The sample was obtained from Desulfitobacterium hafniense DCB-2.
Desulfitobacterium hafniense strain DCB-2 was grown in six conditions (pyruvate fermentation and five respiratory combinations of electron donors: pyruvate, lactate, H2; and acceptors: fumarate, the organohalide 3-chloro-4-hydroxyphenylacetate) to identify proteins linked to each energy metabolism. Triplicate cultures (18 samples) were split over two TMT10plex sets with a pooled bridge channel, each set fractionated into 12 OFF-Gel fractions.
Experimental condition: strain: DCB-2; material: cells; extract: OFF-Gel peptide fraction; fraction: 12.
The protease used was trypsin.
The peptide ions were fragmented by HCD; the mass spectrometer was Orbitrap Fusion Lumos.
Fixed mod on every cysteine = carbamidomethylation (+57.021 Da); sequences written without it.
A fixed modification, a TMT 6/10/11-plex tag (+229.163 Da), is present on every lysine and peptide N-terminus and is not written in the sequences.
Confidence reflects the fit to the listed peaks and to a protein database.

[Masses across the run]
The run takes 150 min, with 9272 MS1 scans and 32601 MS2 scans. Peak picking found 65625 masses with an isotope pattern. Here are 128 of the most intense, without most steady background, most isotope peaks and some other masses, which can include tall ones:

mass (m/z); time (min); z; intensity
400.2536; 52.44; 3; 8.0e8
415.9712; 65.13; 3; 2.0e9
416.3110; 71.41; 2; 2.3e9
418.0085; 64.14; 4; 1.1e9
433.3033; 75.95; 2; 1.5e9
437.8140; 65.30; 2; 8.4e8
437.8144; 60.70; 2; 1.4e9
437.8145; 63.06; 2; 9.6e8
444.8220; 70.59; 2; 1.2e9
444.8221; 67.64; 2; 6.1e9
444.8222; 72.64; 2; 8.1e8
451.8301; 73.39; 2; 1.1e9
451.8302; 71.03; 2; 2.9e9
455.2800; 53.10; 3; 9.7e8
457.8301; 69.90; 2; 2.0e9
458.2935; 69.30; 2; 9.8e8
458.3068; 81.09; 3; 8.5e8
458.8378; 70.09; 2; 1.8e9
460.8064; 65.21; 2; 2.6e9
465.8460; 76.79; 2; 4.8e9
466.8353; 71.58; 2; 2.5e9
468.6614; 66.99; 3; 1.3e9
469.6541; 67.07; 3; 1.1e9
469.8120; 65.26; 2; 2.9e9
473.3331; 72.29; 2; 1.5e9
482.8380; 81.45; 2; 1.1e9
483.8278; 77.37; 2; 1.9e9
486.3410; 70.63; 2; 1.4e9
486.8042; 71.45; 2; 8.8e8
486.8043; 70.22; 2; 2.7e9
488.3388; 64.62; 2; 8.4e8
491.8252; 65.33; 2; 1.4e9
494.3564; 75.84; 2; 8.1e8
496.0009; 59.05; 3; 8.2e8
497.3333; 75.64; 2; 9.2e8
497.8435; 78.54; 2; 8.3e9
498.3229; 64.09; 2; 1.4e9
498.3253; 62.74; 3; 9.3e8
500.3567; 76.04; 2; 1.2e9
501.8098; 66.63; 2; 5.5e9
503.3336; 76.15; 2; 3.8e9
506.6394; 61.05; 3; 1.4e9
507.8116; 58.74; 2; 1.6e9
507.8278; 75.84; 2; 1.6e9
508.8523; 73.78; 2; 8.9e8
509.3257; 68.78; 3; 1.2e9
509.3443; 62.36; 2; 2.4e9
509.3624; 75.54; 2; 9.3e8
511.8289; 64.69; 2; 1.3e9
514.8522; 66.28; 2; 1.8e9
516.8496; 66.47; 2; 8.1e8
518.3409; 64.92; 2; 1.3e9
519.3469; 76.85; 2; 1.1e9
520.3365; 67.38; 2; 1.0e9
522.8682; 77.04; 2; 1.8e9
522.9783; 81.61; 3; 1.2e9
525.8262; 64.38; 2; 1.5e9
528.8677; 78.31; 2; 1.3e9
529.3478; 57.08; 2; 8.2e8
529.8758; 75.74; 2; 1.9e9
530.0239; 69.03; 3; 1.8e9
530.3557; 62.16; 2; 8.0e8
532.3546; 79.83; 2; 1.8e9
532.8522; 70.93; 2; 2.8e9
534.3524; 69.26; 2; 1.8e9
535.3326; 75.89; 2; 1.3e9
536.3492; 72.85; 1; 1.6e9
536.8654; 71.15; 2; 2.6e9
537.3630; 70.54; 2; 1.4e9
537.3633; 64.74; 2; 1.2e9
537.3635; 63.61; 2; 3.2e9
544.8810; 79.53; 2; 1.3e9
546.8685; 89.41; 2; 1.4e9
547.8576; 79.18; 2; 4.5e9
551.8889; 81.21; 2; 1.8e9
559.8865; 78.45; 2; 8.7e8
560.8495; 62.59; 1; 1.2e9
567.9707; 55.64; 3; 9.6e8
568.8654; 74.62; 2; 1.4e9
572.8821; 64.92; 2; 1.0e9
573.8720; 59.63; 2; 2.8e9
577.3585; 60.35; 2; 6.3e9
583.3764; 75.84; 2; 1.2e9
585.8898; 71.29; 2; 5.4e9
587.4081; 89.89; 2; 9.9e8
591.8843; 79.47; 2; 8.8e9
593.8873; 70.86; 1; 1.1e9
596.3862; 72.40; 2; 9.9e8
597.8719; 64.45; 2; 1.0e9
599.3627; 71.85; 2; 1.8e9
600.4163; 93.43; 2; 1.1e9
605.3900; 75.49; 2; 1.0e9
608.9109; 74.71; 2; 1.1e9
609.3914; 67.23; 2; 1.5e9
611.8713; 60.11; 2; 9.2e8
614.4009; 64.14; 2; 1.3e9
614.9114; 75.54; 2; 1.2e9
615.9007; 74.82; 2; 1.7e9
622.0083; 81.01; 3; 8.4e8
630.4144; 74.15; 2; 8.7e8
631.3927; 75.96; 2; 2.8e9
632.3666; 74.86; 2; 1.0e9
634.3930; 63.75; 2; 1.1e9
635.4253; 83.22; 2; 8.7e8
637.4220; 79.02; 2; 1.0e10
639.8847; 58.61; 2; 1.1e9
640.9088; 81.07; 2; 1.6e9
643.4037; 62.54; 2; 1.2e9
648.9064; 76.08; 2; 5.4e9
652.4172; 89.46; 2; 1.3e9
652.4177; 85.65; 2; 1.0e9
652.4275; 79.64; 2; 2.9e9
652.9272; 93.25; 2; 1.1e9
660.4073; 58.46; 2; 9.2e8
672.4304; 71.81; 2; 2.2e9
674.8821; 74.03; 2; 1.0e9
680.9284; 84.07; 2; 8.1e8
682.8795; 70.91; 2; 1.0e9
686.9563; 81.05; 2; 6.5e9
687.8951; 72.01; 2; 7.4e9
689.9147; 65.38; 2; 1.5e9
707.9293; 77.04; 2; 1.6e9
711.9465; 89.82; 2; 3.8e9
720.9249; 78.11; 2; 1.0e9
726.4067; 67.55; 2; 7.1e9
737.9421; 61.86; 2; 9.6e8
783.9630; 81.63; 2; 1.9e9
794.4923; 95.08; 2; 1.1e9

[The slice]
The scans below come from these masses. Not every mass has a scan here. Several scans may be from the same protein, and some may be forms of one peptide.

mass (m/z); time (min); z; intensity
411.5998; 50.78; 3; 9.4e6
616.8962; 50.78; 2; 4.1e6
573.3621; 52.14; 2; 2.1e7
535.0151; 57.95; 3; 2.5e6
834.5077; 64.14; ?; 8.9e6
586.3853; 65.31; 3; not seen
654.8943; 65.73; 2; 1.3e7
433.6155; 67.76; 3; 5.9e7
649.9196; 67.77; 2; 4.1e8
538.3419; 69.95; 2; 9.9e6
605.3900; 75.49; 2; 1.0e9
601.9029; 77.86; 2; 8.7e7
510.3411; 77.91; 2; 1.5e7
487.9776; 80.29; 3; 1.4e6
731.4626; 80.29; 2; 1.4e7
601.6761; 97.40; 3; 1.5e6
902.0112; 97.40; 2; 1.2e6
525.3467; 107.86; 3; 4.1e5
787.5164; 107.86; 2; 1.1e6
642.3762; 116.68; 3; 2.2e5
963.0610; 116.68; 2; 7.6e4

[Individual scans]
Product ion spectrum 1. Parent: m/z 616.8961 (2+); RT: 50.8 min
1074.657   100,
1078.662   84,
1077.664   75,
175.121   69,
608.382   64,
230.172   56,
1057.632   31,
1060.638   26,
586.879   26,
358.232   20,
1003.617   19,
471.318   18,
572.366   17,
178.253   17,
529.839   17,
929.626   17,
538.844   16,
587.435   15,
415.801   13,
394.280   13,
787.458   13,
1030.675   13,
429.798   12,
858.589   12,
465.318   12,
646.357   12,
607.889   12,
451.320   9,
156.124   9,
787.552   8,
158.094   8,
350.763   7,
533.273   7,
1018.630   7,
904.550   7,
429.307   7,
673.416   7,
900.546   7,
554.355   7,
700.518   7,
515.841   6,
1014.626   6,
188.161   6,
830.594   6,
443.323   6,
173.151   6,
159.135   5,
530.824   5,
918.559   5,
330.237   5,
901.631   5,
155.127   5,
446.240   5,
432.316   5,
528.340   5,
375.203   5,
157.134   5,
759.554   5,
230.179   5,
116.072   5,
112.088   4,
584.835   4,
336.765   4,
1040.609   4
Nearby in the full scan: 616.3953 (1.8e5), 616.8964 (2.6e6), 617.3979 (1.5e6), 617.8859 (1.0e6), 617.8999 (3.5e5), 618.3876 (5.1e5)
Match: KLSAAER
Estimated confidence: 99%
Could also be: none found
From: Prevent-host-death family protein (Dhaf_4491, B8FWJ4)
Ions assigned:
112.09 → imm R-NH3
158.09 → y1-NH3
175.12 → y1
230.17 → tag ion
375.20 → y3
429.80 → b4++
446.24 → y4
465.32 → b5++
529.84 → b6++
533.27 → y5
587.44 → b1
607.89 → p-H2O++
608.38 → p-NH3++
646.36 → y6
700.52 → b2
759.55 → a3
787.55 → b3
830.59 → a4
858.59 → b4
901.63 → a5
929.63 → b5

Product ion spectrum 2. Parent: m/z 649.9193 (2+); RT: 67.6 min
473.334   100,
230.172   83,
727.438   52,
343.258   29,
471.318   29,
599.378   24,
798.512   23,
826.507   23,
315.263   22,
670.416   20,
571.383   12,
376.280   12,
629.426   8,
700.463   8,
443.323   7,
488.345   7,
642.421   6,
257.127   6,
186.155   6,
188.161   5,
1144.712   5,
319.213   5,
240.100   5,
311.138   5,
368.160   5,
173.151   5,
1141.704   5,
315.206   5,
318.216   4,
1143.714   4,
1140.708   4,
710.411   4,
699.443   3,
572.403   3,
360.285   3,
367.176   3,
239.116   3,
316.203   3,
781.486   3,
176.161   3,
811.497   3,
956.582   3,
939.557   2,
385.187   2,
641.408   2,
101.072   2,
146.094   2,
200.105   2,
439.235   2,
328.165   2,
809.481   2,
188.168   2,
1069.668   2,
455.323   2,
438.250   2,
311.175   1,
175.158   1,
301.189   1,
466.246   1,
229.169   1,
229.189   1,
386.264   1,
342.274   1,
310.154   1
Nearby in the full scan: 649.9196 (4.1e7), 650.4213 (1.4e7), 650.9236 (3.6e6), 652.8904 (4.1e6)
Match: LQQAGVPK
Estimated confidence: 99%
Could also be: none found
From: Small ribosomal subunit protein uS3 (rpsC, B8G1X2)
Ions assigned:
101.07 → imm Q
200.11 → int QA
230.17 → tag ion
257.13 → int QQ
315.26 → a1
328.17 → int QQA
343.26 → b1
376.28 → y1
385.19 → int QQAG
443.32 → a2
455.32 → y2-H2O
471.32 → b2
473.33 → y2
571.38 → a3
572.40 → y3
599.38 → b3
629.43 → y4
641.41 → p-NH3++
642.42 → a4
670.42 → b4
699.44 → a5
700.46 → y5
710.41 → b5-NH3
727.44 → b5
798.51 → a6
809.48 → b6-NH3
811.50 → y6-NH3
826.51 → b6
939.56 → y7-NH3
956.58 → y7

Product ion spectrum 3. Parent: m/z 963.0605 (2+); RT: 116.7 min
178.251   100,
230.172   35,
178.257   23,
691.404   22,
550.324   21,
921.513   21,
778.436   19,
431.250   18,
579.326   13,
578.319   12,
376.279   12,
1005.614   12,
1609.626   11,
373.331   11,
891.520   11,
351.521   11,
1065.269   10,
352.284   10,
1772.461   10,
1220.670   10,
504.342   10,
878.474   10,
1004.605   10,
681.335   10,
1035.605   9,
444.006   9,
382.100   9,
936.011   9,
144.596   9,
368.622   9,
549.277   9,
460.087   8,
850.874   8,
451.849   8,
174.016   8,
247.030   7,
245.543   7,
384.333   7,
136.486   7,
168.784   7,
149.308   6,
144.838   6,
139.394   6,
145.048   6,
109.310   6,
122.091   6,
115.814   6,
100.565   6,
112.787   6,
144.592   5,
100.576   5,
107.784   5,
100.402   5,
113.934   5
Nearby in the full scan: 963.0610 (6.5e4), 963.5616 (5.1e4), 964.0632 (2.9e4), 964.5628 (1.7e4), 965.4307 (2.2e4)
Match: SNFLSLIGTVCAGK
Estimated confidence: 95%
Could also be: none found
From: ATP-dependent endonuclease of the OLD family-like protein (Dhaf_0640, B8FV59)
Ions assigned:
230.17 → tag ion
376.28 → y1
431.25 → b2
504.34 → y3
550.32 → a3
578.32 → b3
691.40 → b4
778.44 → b5
891.52 → b6
921.51 → y7
1004.61 → b7
1005.61 → b7 iso1

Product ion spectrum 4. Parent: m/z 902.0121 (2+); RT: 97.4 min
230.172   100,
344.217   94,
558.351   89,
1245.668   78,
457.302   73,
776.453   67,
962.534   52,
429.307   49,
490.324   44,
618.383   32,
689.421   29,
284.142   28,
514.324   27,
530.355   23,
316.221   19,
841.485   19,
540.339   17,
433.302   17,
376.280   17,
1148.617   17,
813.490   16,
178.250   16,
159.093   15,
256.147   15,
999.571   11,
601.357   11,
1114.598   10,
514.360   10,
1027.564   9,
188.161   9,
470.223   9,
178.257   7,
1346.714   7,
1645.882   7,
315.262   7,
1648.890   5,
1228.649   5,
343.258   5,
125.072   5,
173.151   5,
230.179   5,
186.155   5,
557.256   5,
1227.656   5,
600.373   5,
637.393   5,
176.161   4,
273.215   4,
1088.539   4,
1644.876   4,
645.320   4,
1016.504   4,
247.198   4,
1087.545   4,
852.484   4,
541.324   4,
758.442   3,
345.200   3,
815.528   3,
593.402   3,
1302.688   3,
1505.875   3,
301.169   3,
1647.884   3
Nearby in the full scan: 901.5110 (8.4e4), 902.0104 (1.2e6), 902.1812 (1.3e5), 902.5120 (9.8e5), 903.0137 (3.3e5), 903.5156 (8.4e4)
Match: NLTPWWSAQGGK
Estimated confidence: 99%
Could also be: none found
From: Extracellular solute-binding protein family 1 (Dhaf_4723, B8FYW6)
Ions assigned:
159.09 → imm W
230.17 → tag ion
256.15 → int PW-CO
284.14 → int PW
316.22 → a1
344.22 → b1
376.28 → y1
429.31 → a2
433.30 → y2
457.30 → b2
470.22 → int PWW
490.32 → y3
530.36 → a3
540.34 → b3-H2O
541.32 → b3-NH3
557.26 → int PWWS
558.35 → b3
600.37 → y4-H2O
601.36 → y4-NH3
618.38 → y4
637.39 → b4-H2O
689.42 → y5
758.44 → y6-H2O
776.45 → y6
813.49 → a5
841.49 → b5
962.53 → y7
999.57 → a6
1027.56 → b6
1114.60 → b7
1148.62 → y8
1227.66 → y9-H2O
1228.65 → y9-NH3
1245.67 → y9
1346.71 → y10

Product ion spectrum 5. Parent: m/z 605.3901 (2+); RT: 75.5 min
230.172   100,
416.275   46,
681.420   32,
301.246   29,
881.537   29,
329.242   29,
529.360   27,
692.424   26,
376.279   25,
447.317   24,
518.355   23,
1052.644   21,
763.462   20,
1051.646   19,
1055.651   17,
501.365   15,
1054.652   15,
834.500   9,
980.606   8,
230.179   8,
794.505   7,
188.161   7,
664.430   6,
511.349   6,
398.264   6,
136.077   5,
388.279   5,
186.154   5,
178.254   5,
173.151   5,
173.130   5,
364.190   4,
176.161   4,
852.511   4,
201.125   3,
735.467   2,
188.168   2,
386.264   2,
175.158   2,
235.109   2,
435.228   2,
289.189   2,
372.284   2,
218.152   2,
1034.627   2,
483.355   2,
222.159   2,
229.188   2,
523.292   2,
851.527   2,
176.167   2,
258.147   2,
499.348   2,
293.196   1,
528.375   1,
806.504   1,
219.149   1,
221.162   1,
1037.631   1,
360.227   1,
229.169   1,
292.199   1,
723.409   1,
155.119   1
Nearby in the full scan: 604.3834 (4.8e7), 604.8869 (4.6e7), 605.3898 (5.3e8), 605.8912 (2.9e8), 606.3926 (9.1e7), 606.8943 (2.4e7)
Match: VSIYAAK
Estimated confidence: 99%
Could also be: none found
From: Small ribosomal subunit protein uS3 (rpsC, B8G1X2)
Ions assigned:
136.08 → imm Y
173.13 → int SI-CO
201.13 → int SI
230.17 → tag ion
235.11 → int YA
301.25 → a1
329.24 → b1
364.19 → int SIY
376.28 → y1
388.28 → a2
398.26 → b2-H2O
416.28 → b2
435.23 → int SIYA
447.32 → y2
501.37 → a3
511.35 → b3-H2O
518.36 → y3
529.36 → b3
664.43 → a4
681.42 → y4
692.42 → b4
735.47 → a5
763.46 → b5
794.51 → y5
806.50 → a6
834.50 → b6
881.54 → y6

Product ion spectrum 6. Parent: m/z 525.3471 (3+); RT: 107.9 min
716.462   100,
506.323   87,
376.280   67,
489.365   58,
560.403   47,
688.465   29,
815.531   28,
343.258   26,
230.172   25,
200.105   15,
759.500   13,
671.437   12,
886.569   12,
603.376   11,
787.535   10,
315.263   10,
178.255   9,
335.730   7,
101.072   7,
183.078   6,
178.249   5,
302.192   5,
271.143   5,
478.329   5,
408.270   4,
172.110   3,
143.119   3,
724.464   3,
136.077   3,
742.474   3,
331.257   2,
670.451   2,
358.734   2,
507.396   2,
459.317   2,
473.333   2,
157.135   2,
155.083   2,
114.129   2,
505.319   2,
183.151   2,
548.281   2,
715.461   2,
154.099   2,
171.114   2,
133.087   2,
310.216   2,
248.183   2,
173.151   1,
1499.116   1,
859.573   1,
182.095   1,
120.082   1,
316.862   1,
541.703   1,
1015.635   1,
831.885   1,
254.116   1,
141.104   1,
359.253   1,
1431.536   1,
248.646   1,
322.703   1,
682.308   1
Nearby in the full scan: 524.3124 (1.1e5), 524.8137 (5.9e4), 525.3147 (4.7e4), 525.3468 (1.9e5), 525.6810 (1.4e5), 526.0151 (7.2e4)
Match: LYPLVAQAIK
Estimated confidence: 99%
Could also be: none found
From: Arginase (Dhaf_0755, B8FW33)
Ions assigned:
101.07 → imm Q
136.08 → imm Y
143.12 → int VA-CO
171.11 → int VA
172.11 → int AQ-CO
200.11 → int AQ
230.17 → tag ion
271.14 → int AQA
310.22 → int PLV
315.26 → a1
343.26 → b1
359.25 → y1-NH3
376.28 → y1
478.33 → a2
489.37 → y2
506.32 → b2
560.40 → y3
603.38 → b3
670.45 → y4-H2O
671.44 → y4-NH3
688.47 → y4
716.46 → b4
742.47 → y5-NH3
759.50 → y5
787.54 → a5
815.53 → b5
886.57 → b6

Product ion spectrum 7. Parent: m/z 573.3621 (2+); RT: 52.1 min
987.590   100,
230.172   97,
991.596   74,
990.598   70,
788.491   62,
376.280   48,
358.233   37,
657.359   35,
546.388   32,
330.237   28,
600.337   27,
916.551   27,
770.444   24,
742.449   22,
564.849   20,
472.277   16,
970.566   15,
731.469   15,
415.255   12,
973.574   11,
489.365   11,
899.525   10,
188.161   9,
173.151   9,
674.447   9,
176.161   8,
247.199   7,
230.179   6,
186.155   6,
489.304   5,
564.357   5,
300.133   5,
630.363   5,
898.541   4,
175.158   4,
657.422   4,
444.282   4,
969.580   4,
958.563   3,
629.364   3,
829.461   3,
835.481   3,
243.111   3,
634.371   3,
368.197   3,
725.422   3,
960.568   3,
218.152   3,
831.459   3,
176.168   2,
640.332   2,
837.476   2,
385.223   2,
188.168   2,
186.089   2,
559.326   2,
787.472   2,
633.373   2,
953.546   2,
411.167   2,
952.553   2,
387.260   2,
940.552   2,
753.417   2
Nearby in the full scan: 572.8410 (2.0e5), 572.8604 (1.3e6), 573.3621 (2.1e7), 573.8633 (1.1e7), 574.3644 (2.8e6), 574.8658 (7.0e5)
Match: QGGQGIK
Estimated confidence: 99%
Could also be: none found
From: Small ribosomal subunit protein uS3 (rpsC, B8G1X2)
Ions assigned:
186.09 → int GQ
230.17 → tag ion
243.11 → int GGQ
300.13 → int GGQG
330.24 → a1
358.23 → b1
376.28 → y1
387.26 → a2
415.26 → b2
444.28 → a3
472.28 → b3
489.37 → y2
546.39 → y3
564.36 → p-H2O++
564.85 → p-NH3++
600.34 → b4
629.36 → a5
640.33 → b5-NH3
657.36 → b5
657.42 → y4-NH3
674.45 → y4
731.47 → y5
742.45 → a6
753.42 → b6-NH3
770.44 → b6
788.49 → y6

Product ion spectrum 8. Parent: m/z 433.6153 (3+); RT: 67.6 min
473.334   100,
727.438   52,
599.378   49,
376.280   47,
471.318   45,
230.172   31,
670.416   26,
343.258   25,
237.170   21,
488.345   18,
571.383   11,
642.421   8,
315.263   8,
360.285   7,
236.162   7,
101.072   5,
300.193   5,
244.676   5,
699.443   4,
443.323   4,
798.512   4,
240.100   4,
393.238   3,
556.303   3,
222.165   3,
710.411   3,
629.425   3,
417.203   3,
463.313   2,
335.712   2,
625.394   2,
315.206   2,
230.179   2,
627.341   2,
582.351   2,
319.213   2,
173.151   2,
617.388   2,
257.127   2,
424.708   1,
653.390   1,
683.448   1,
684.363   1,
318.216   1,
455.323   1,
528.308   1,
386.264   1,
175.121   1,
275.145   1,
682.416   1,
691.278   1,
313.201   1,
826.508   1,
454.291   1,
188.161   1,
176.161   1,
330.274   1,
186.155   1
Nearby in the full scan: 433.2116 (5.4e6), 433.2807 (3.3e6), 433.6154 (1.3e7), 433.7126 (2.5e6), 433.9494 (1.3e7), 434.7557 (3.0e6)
The same neutral mass as scan 2, in a different charge state and at about the same time. Recurring here: scan 2's b2, b3, b4, b5, b6, y1, y2 and y4.
Match: LQQAGVPK
Estimated confidence: 99%
Could also be: none found
From: Small ribosomal subunit protein uS3 (rpsC, B8G1X2)
Ions assigned:
101.07 → imm Q
230.17 → tag ion
237.17 → y2++
257.13 → int QQ
315.26 → a1
343.26 → b1
376.28 → y1
443.32 → a2
454.29 → b2-NH3
455.32 → y2-H2O
471.32 → b2
473.33 → y2
571.38 → a3
582.35 → b3-NH3
599.38 → b3
629.43 → y4
642.42 → a4
653.39 → b4-NH3
670.42 → b4
699.44 → a5
710.41 → b5-NH3
727.44 → b5
798.51 → a6
826.51 → b6

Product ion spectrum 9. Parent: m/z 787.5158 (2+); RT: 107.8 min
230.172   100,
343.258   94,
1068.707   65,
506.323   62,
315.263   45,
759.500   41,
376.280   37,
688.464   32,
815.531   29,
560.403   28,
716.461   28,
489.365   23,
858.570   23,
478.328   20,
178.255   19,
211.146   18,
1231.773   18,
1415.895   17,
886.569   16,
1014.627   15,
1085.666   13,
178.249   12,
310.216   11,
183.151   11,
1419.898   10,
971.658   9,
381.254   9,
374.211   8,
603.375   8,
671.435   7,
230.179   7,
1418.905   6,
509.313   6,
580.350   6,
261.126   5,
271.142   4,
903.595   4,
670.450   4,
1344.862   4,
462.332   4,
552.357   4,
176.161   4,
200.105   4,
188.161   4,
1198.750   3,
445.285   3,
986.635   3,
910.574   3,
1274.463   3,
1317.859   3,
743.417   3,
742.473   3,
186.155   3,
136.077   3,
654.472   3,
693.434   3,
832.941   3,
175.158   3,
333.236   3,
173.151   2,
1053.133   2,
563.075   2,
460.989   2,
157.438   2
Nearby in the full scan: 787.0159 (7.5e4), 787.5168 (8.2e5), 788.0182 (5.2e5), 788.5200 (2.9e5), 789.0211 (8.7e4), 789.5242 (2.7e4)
Same neutral mass as scan 6, at another charge and at about the same time. The peaks in common include that scan's b4, b5, b6, y1, y2, y3, y4 and y5.
Match: LYPLVAQAIK
Estimated confidence: 99%
Could also be: none found
From: Arginase (Dhaf_0755, B8FW33)
Ions assigned:
136.08 → imm Y
183.15 → int PL-CO
200.11 → int AQ
211.15 → int PL
230.17 → tag ion
261.13 → int YP
271.14 → int AQA
310.22 → int PLV
315.26 → a1
343.26 → b1
374.21 → int YPL
376.28 → y1
381.25 → int PLVA
478.33 → a2
489.37 → y2
506.32 → b2
509.31 → int PLVAQ
560.40 → y3
580.35 → int PLVAQA
603.38 → b3
670.45 → y4-H2O
671.44 → y4-NH3
688.46 → y4
716.46 → b4
742.47 → y5-NH3
759.50 → y5
815.53 → b5
858.57 → y6
886.57 → b6
971.66 → y7
986.64 → a7
1014.63 → b7
1068.71 → y8
1085.67 → b8
1198.75 → b9
1231.77 → y9

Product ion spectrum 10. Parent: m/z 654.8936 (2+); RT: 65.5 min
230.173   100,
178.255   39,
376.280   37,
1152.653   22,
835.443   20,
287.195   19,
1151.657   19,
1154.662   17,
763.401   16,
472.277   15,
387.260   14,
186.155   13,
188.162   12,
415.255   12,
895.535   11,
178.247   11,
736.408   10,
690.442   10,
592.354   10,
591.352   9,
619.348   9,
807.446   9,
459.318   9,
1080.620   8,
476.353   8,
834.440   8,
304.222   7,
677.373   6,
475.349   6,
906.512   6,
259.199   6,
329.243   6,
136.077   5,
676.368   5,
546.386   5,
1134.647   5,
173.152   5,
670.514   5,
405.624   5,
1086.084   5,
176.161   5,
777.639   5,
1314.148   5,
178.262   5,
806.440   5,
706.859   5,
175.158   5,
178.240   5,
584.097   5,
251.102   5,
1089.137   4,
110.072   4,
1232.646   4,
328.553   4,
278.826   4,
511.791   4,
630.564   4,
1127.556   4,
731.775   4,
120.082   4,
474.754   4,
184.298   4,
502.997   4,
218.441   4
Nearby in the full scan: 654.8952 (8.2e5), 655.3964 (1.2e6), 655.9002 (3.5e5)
Match: GQGFGSAVK
Estimated confidence: 99%
Could also be: none found
From: Glutamyl-tRNA(Gln) amidotransferase subunit A (gatA, B8FXM3)
Ions assigned:
120.08 → imm F
230.17 → tag ion
259.20 → a1
287.20 → b1
376.28 → y1
387.26 → a2
415.26 → b2
472.28 → b3
475.35 → y2
546.39 → y3
591.35 → a4
619.35 → b4
676.37 → b5
690.44 → y5
763.40 → b6
806.44 → a7
834.44 → b7

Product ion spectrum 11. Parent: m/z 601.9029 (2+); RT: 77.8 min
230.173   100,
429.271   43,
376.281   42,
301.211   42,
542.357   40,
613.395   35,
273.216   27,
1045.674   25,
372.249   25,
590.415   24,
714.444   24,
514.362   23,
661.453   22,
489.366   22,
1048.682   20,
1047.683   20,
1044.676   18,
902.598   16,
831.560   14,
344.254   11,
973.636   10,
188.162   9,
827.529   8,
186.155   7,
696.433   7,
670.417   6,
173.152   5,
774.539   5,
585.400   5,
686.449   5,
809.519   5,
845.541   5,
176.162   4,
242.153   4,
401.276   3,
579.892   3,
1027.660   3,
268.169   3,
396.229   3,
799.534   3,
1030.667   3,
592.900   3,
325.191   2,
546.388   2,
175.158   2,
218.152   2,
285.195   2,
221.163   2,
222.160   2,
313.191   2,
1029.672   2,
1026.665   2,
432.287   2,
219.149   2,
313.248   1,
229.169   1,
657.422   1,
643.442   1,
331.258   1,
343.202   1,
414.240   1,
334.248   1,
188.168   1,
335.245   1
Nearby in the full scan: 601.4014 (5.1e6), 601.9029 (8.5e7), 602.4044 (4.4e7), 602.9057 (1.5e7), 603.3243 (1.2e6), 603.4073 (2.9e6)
Match: unknown

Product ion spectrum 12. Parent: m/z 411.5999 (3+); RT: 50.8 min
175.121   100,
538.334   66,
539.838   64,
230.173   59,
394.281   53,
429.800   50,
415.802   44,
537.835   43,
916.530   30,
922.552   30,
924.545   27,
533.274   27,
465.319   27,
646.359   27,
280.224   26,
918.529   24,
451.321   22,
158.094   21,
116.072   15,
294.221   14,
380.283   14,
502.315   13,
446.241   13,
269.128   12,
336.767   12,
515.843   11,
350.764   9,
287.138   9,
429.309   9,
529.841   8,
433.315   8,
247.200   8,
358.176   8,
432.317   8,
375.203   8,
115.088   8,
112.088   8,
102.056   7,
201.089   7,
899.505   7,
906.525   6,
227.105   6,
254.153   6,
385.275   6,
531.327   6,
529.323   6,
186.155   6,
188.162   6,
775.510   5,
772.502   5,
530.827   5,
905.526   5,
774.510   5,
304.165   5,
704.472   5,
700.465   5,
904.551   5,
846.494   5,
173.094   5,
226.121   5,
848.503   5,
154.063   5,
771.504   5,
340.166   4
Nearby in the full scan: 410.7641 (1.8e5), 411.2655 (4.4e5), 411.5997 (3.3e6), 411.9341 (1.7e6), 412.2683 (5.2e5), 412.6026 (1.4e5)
The same neutral mass as scan 1, at another charge and at about the same time. The peaks in common include that scan's b4++, b5++, b6++, y1, y3, y4, y5 and y6.
Match: KLSAAER
Estimated confidence: 99%
Could also be: none found
From: Prevent-host-death family protein (Dhaf_4491, B8FWJ4)
Ions assigned:
102.06 → imm E
112.09 → imm R-NH3
158.09 → y1-NH3
175.12 → y1
230.17 → tag ion
287.14 → y2-NH3
294.22 → b1++
304.17 → y2
350.76 → b2++
358.18 → y3-NH3
375.20 → y3
385.28 → b3-H2O++
394.28 → b3++
429.80 → b4++
446.24 → y4
465.32 → b5++
529.84 → b6++
533.27 → y5
646.36 → y6

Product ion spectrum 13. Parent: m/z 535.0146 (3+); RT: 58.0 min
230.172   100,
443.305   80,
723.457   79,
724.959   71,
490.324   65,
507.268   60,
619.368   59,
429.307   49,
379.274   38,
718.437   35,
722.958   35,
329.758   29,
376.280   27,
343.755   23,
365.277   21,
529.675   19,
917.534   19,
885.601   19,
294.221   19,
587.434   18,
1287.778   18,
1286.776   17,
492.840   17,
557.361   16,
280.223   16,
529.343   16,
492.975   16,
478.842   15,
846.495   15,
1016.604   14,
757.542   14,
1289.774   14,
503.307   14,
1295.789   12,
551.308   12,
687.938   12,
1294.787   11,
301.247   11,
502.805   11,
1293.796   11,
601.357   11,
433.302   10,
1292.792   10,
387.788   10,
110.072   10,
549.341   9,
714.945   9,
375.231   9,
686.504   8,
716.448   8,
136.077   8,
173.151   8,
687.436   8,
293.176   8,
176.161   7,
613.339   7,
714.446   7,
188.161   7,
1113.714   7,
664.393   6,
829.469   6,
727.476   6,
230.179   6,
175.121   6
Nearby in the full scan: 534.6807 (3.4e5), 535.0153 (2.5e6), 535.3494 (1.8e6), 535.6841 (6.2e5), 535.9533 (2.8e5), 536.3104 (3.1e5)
Match: KVAQVEGGK
Estimated confidence: 99%
Could also be: none found
From: Small ribosomal subunit protein uS3 (rpsC, B8G1X2)
Ions assigned:
230.17 → tag ion
294.22 → b1++
343.76 → b2++
376.28 → y1
379.27 → b3++
433.30 → y2
443.31 → b4++
490.32 → y3
492.84 → b5++
529.34 → p-NH3+++
529.68 → p-NH3+++ iso1
557.36 → b6++
587.43 → b1
601.36 → y4-H2O
619.37 → y4
686.50 → b2
718.44 → y5
757.54 → b3
829.47 → y6-NH3
846.50 → y6
885.60 → b4
917.53 → y7
1016.60 → y8
1113.71 → b6

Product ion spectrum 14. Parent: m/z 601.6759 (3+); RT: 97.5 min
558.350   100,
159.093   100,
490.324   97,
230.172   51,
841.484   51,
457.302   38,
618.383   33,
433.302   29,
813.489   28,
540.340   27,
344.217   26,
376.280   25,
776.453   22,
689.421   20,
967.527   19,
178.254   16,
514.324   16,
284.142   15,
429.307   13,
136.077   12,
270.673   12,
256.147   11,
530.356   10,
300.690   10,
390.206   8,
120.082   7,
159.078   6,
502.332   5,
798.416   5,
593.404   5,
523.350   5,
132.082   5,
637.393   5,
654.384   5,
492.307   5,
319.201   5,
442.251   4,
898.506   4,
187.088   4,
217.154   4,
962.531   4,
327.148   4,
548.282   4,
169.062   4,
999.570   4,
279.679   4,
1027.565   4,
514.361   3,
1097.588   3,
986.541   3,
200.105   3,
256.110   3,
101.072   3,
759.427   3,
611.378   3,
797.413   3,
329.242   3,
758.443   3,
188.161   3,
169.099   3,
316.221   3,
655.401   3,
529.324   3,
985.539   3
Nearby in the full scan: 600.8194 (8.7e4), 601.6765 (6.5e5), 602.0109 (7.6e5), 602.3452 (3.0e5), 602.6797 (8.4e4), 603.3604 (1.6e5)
The same neutral mass as scan 4, in a different charge state and at about the same time. Shared peaks include that scan's b6, y1, y2, y3, y4, y5, y6 and y7.
Match: NLTPWWSAQGGK
Estimated confidence: 99%
Could also be: none found
From: Extracellular solute-binding protein family 1 (Dhaf_4723, B8FYW6)
Ions assigned:
101.07 → imm Q
159.08 → int SA
159.09 → imm W
200.11 → int AQ
217.15 → y2++
230.17 → tag ion
256.15 → int PW-CO
284.14 → int PW
316.22 → a1
344.22 → b1
376.28 → y1
429.31 → a2
433.30 → y2
457.30 → b2
490.32 → y3
530.36 → a3
540.34 → b3-H2O
558.35 → b3
618.38 → y4
637.39 → b4-H2O
655.40 → b4
689.42 → y5
758.44 → y6-H2O
759.43 → y6-NH3
776.45 → y6
813.49 → a5
841.48 → b5
962.53 → y7
999.57 → a6
1027.57 → b6

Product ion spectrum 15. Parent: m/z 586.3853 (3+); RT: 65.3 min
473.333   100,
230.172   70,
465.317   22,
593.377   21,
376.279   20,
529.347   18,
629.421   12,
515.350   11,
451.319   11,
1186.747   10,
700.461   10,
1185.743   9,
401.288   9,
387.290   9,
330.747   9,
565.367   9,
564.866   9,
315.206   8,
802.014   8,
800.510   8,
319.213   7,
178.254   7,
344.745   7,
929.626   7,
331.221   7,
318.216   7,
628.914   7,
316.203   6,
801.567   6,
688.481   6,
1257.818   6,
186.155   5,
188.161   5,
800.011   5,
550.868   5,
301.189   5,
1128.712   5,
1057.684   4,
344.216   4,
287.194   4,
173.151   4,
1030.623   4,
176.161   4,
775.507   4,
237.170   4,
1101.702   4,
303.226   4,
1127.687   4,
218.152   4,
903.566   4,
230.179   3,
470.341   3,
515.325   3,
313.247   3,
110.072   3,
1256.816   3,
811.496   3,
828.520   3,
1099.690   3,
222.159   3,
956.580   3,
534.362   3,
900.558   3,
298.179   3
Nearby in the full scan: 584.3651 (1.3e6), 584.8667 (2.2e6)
Compared with scan 8, this peptide measures about 458.31 Da heavier. Shared peaks include that scan's y1, y2, y2++ and y4. Shifted by that mass: that scan's b1 to 801.57 (b3 here), b2 to 929.63 (b4 here), b3 to 1057.68 (b5 here), b5 to 1185.74 (b7 here).
Match: TKLQQAGVPK
Estimated confidence: 99%
Could also be: none found
From: Small ribosomal subunit protein uS3 (rpsC, B8G1X2)
Ions assigned:
230.17 → tag ion
237.17 → y2++
303.23 → a1
331.22 → b1
344.75 → b2++
376.28 → y1
401.29 → b3++
465.32 → b4++
473.33 → y2
529.35 → b5++
564.87 → b6++
565.37 → b6++ iso1
593.38 → b7++
629.42 → y4
688.48 → b2
700.46 → y5
801.57 → b3
811.50 → y6-NH3
828.52 → y6
929.63 → b4
956.58 → y7
1057.68 → b5
1185.74 → b7
1186.75 → b7 iso1

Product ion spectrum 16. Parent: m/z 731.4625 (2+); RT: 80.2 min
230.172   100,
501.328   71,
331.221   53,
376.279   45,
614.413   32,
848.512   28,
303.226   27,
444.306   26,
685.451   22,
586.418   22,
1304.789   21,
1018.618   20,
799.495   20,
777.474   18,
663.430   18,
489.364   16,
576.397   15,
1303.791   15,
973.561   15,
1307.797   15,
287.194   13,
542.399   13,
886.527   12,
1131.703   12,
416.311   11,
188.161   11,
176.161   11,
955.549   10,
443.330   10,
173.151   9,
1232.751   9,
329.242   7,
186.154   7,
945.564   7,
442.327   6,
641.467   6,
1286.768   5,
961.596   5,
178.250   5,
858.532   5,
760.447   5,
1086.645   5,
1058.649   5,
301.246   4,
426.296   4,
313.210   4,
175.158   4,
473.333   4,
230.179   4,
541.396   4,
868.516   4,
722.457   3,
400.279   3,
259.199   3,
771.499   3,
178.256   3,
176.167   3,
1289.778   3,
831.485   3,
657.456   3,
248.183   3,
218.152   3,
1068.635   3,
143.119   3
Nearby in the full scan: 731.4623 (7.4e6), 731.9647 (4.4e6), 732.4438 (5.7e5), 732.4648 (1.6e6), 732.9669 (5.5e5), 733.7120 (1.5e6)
Match: TLGIANSSIK
Estimated confidence: 99%
Could also be: none found
From: Extracellular solute-binding protein family 1 (Dhaf_4723, B8FYW6)
Ions assigned:
230.17 → tag ion
303.23 → a1
331.22 → b1
376.28 → y1
416.31 → a2
426.30 → b2-H2O
444.31 → b2
473.33 → a3
489.36 → y2
501.33 → b3
576.40 → y3
586.42 → a4
614.41 → b4
657.46 → a5
663.43 → y4
685.45 → b5
722.46 → p-H2O++
760.45 → y5-NH3
771.50 → a6
777.47 → y5
799.50 → b6
831.49 → y6-NH3
848.51 → y6
858.53 → a7
868.52 → b7-H2O
886.53 → b7
945.56 → a8
955.55 → b8-H2O
961.60 → y7
973.56 → b8
1018.62 → y8
1058.65 → a9
1068.64 → b9-H2O
1086.65 → b9
1131.70 → y9

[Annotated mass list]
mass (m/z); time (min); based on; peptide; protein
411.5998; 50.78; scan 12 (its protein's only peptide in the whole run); KLSAAER; Prevent-host-death family protein (B8FWJ4) (rests on one peptide)
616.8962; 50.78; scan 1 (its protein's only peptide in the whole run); KLSAAER; Prevent-host-death family protein (B8FWJ4) (rests on one peptide)
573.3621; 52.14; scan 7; QGGQGIK; rpsC
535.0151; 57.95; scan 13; KVAQVEGGK; rpsC
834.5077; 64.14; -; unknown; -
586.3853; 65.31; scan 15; TKLQQAGVPK; rpsC
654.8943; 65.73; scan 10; GQGFGSAVK; gatA
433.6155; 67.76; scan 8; LQQAGVPK; rpsC
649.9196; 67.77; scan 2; LQQAGVPK; rpsC
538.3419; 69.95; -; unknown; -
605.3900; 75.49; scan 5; VSIYAAK; rpsC
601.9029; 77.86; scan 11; unknown; -
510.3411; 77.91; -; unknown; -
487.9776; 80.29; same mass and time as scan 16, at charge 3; TLGIANSSIK; Extracellular solute-binding protein family 1 (B8FYW6)
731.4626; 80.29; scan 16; TLGIANSSIK; Extracellular solute-binding protein family 1 (B8FYW6)
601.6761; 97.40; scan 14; NLTPWWSAQGGK; Extracellular solute-binding protein family 1 (B8FYW6)
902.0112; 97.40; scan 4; NLTPWWSAQGGK; Extracellular solute-binding protein family 1 (B8FYW6)
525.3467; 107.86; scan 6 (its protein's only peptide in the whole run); LYPLVAQAIK; Arginase (B8FW33) (rests on one peptide)
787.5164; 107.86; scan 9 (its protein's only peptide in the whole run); LYPLVAQAIK; Arginase (B8FW33) (rests on one peptide)
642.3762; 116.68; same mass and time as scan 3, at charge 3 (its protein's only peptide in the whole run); SNFLSLIGTVCAGK; ATP-dependent endonuclease of the OLD family-like protein (B8FV59) (rests on one peptide)
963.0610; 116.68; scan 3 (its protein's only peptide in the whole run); SNFLSLIGTVCAGK; ATP-dependent endonuclease of the OLD family-like protein (B8FV59) (rests on one peptide)

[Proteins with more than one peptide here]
- Scans 2, 5, 7, 8, 13 and 15: 5 peptides of Small ribosomal subunit protein uS3 (rpsC, B8G1X2). These scans cover residues 44-53, 65-71, 143-149 and 211-219 of its 219 residues.
- Scans 4, 14 and 16: 2 peptides of Extracellular solute-binding protein family 1 (Dhaf_4723, B8FYW6). These scans cover residues 185-196 and 280-289 of its 395 residues.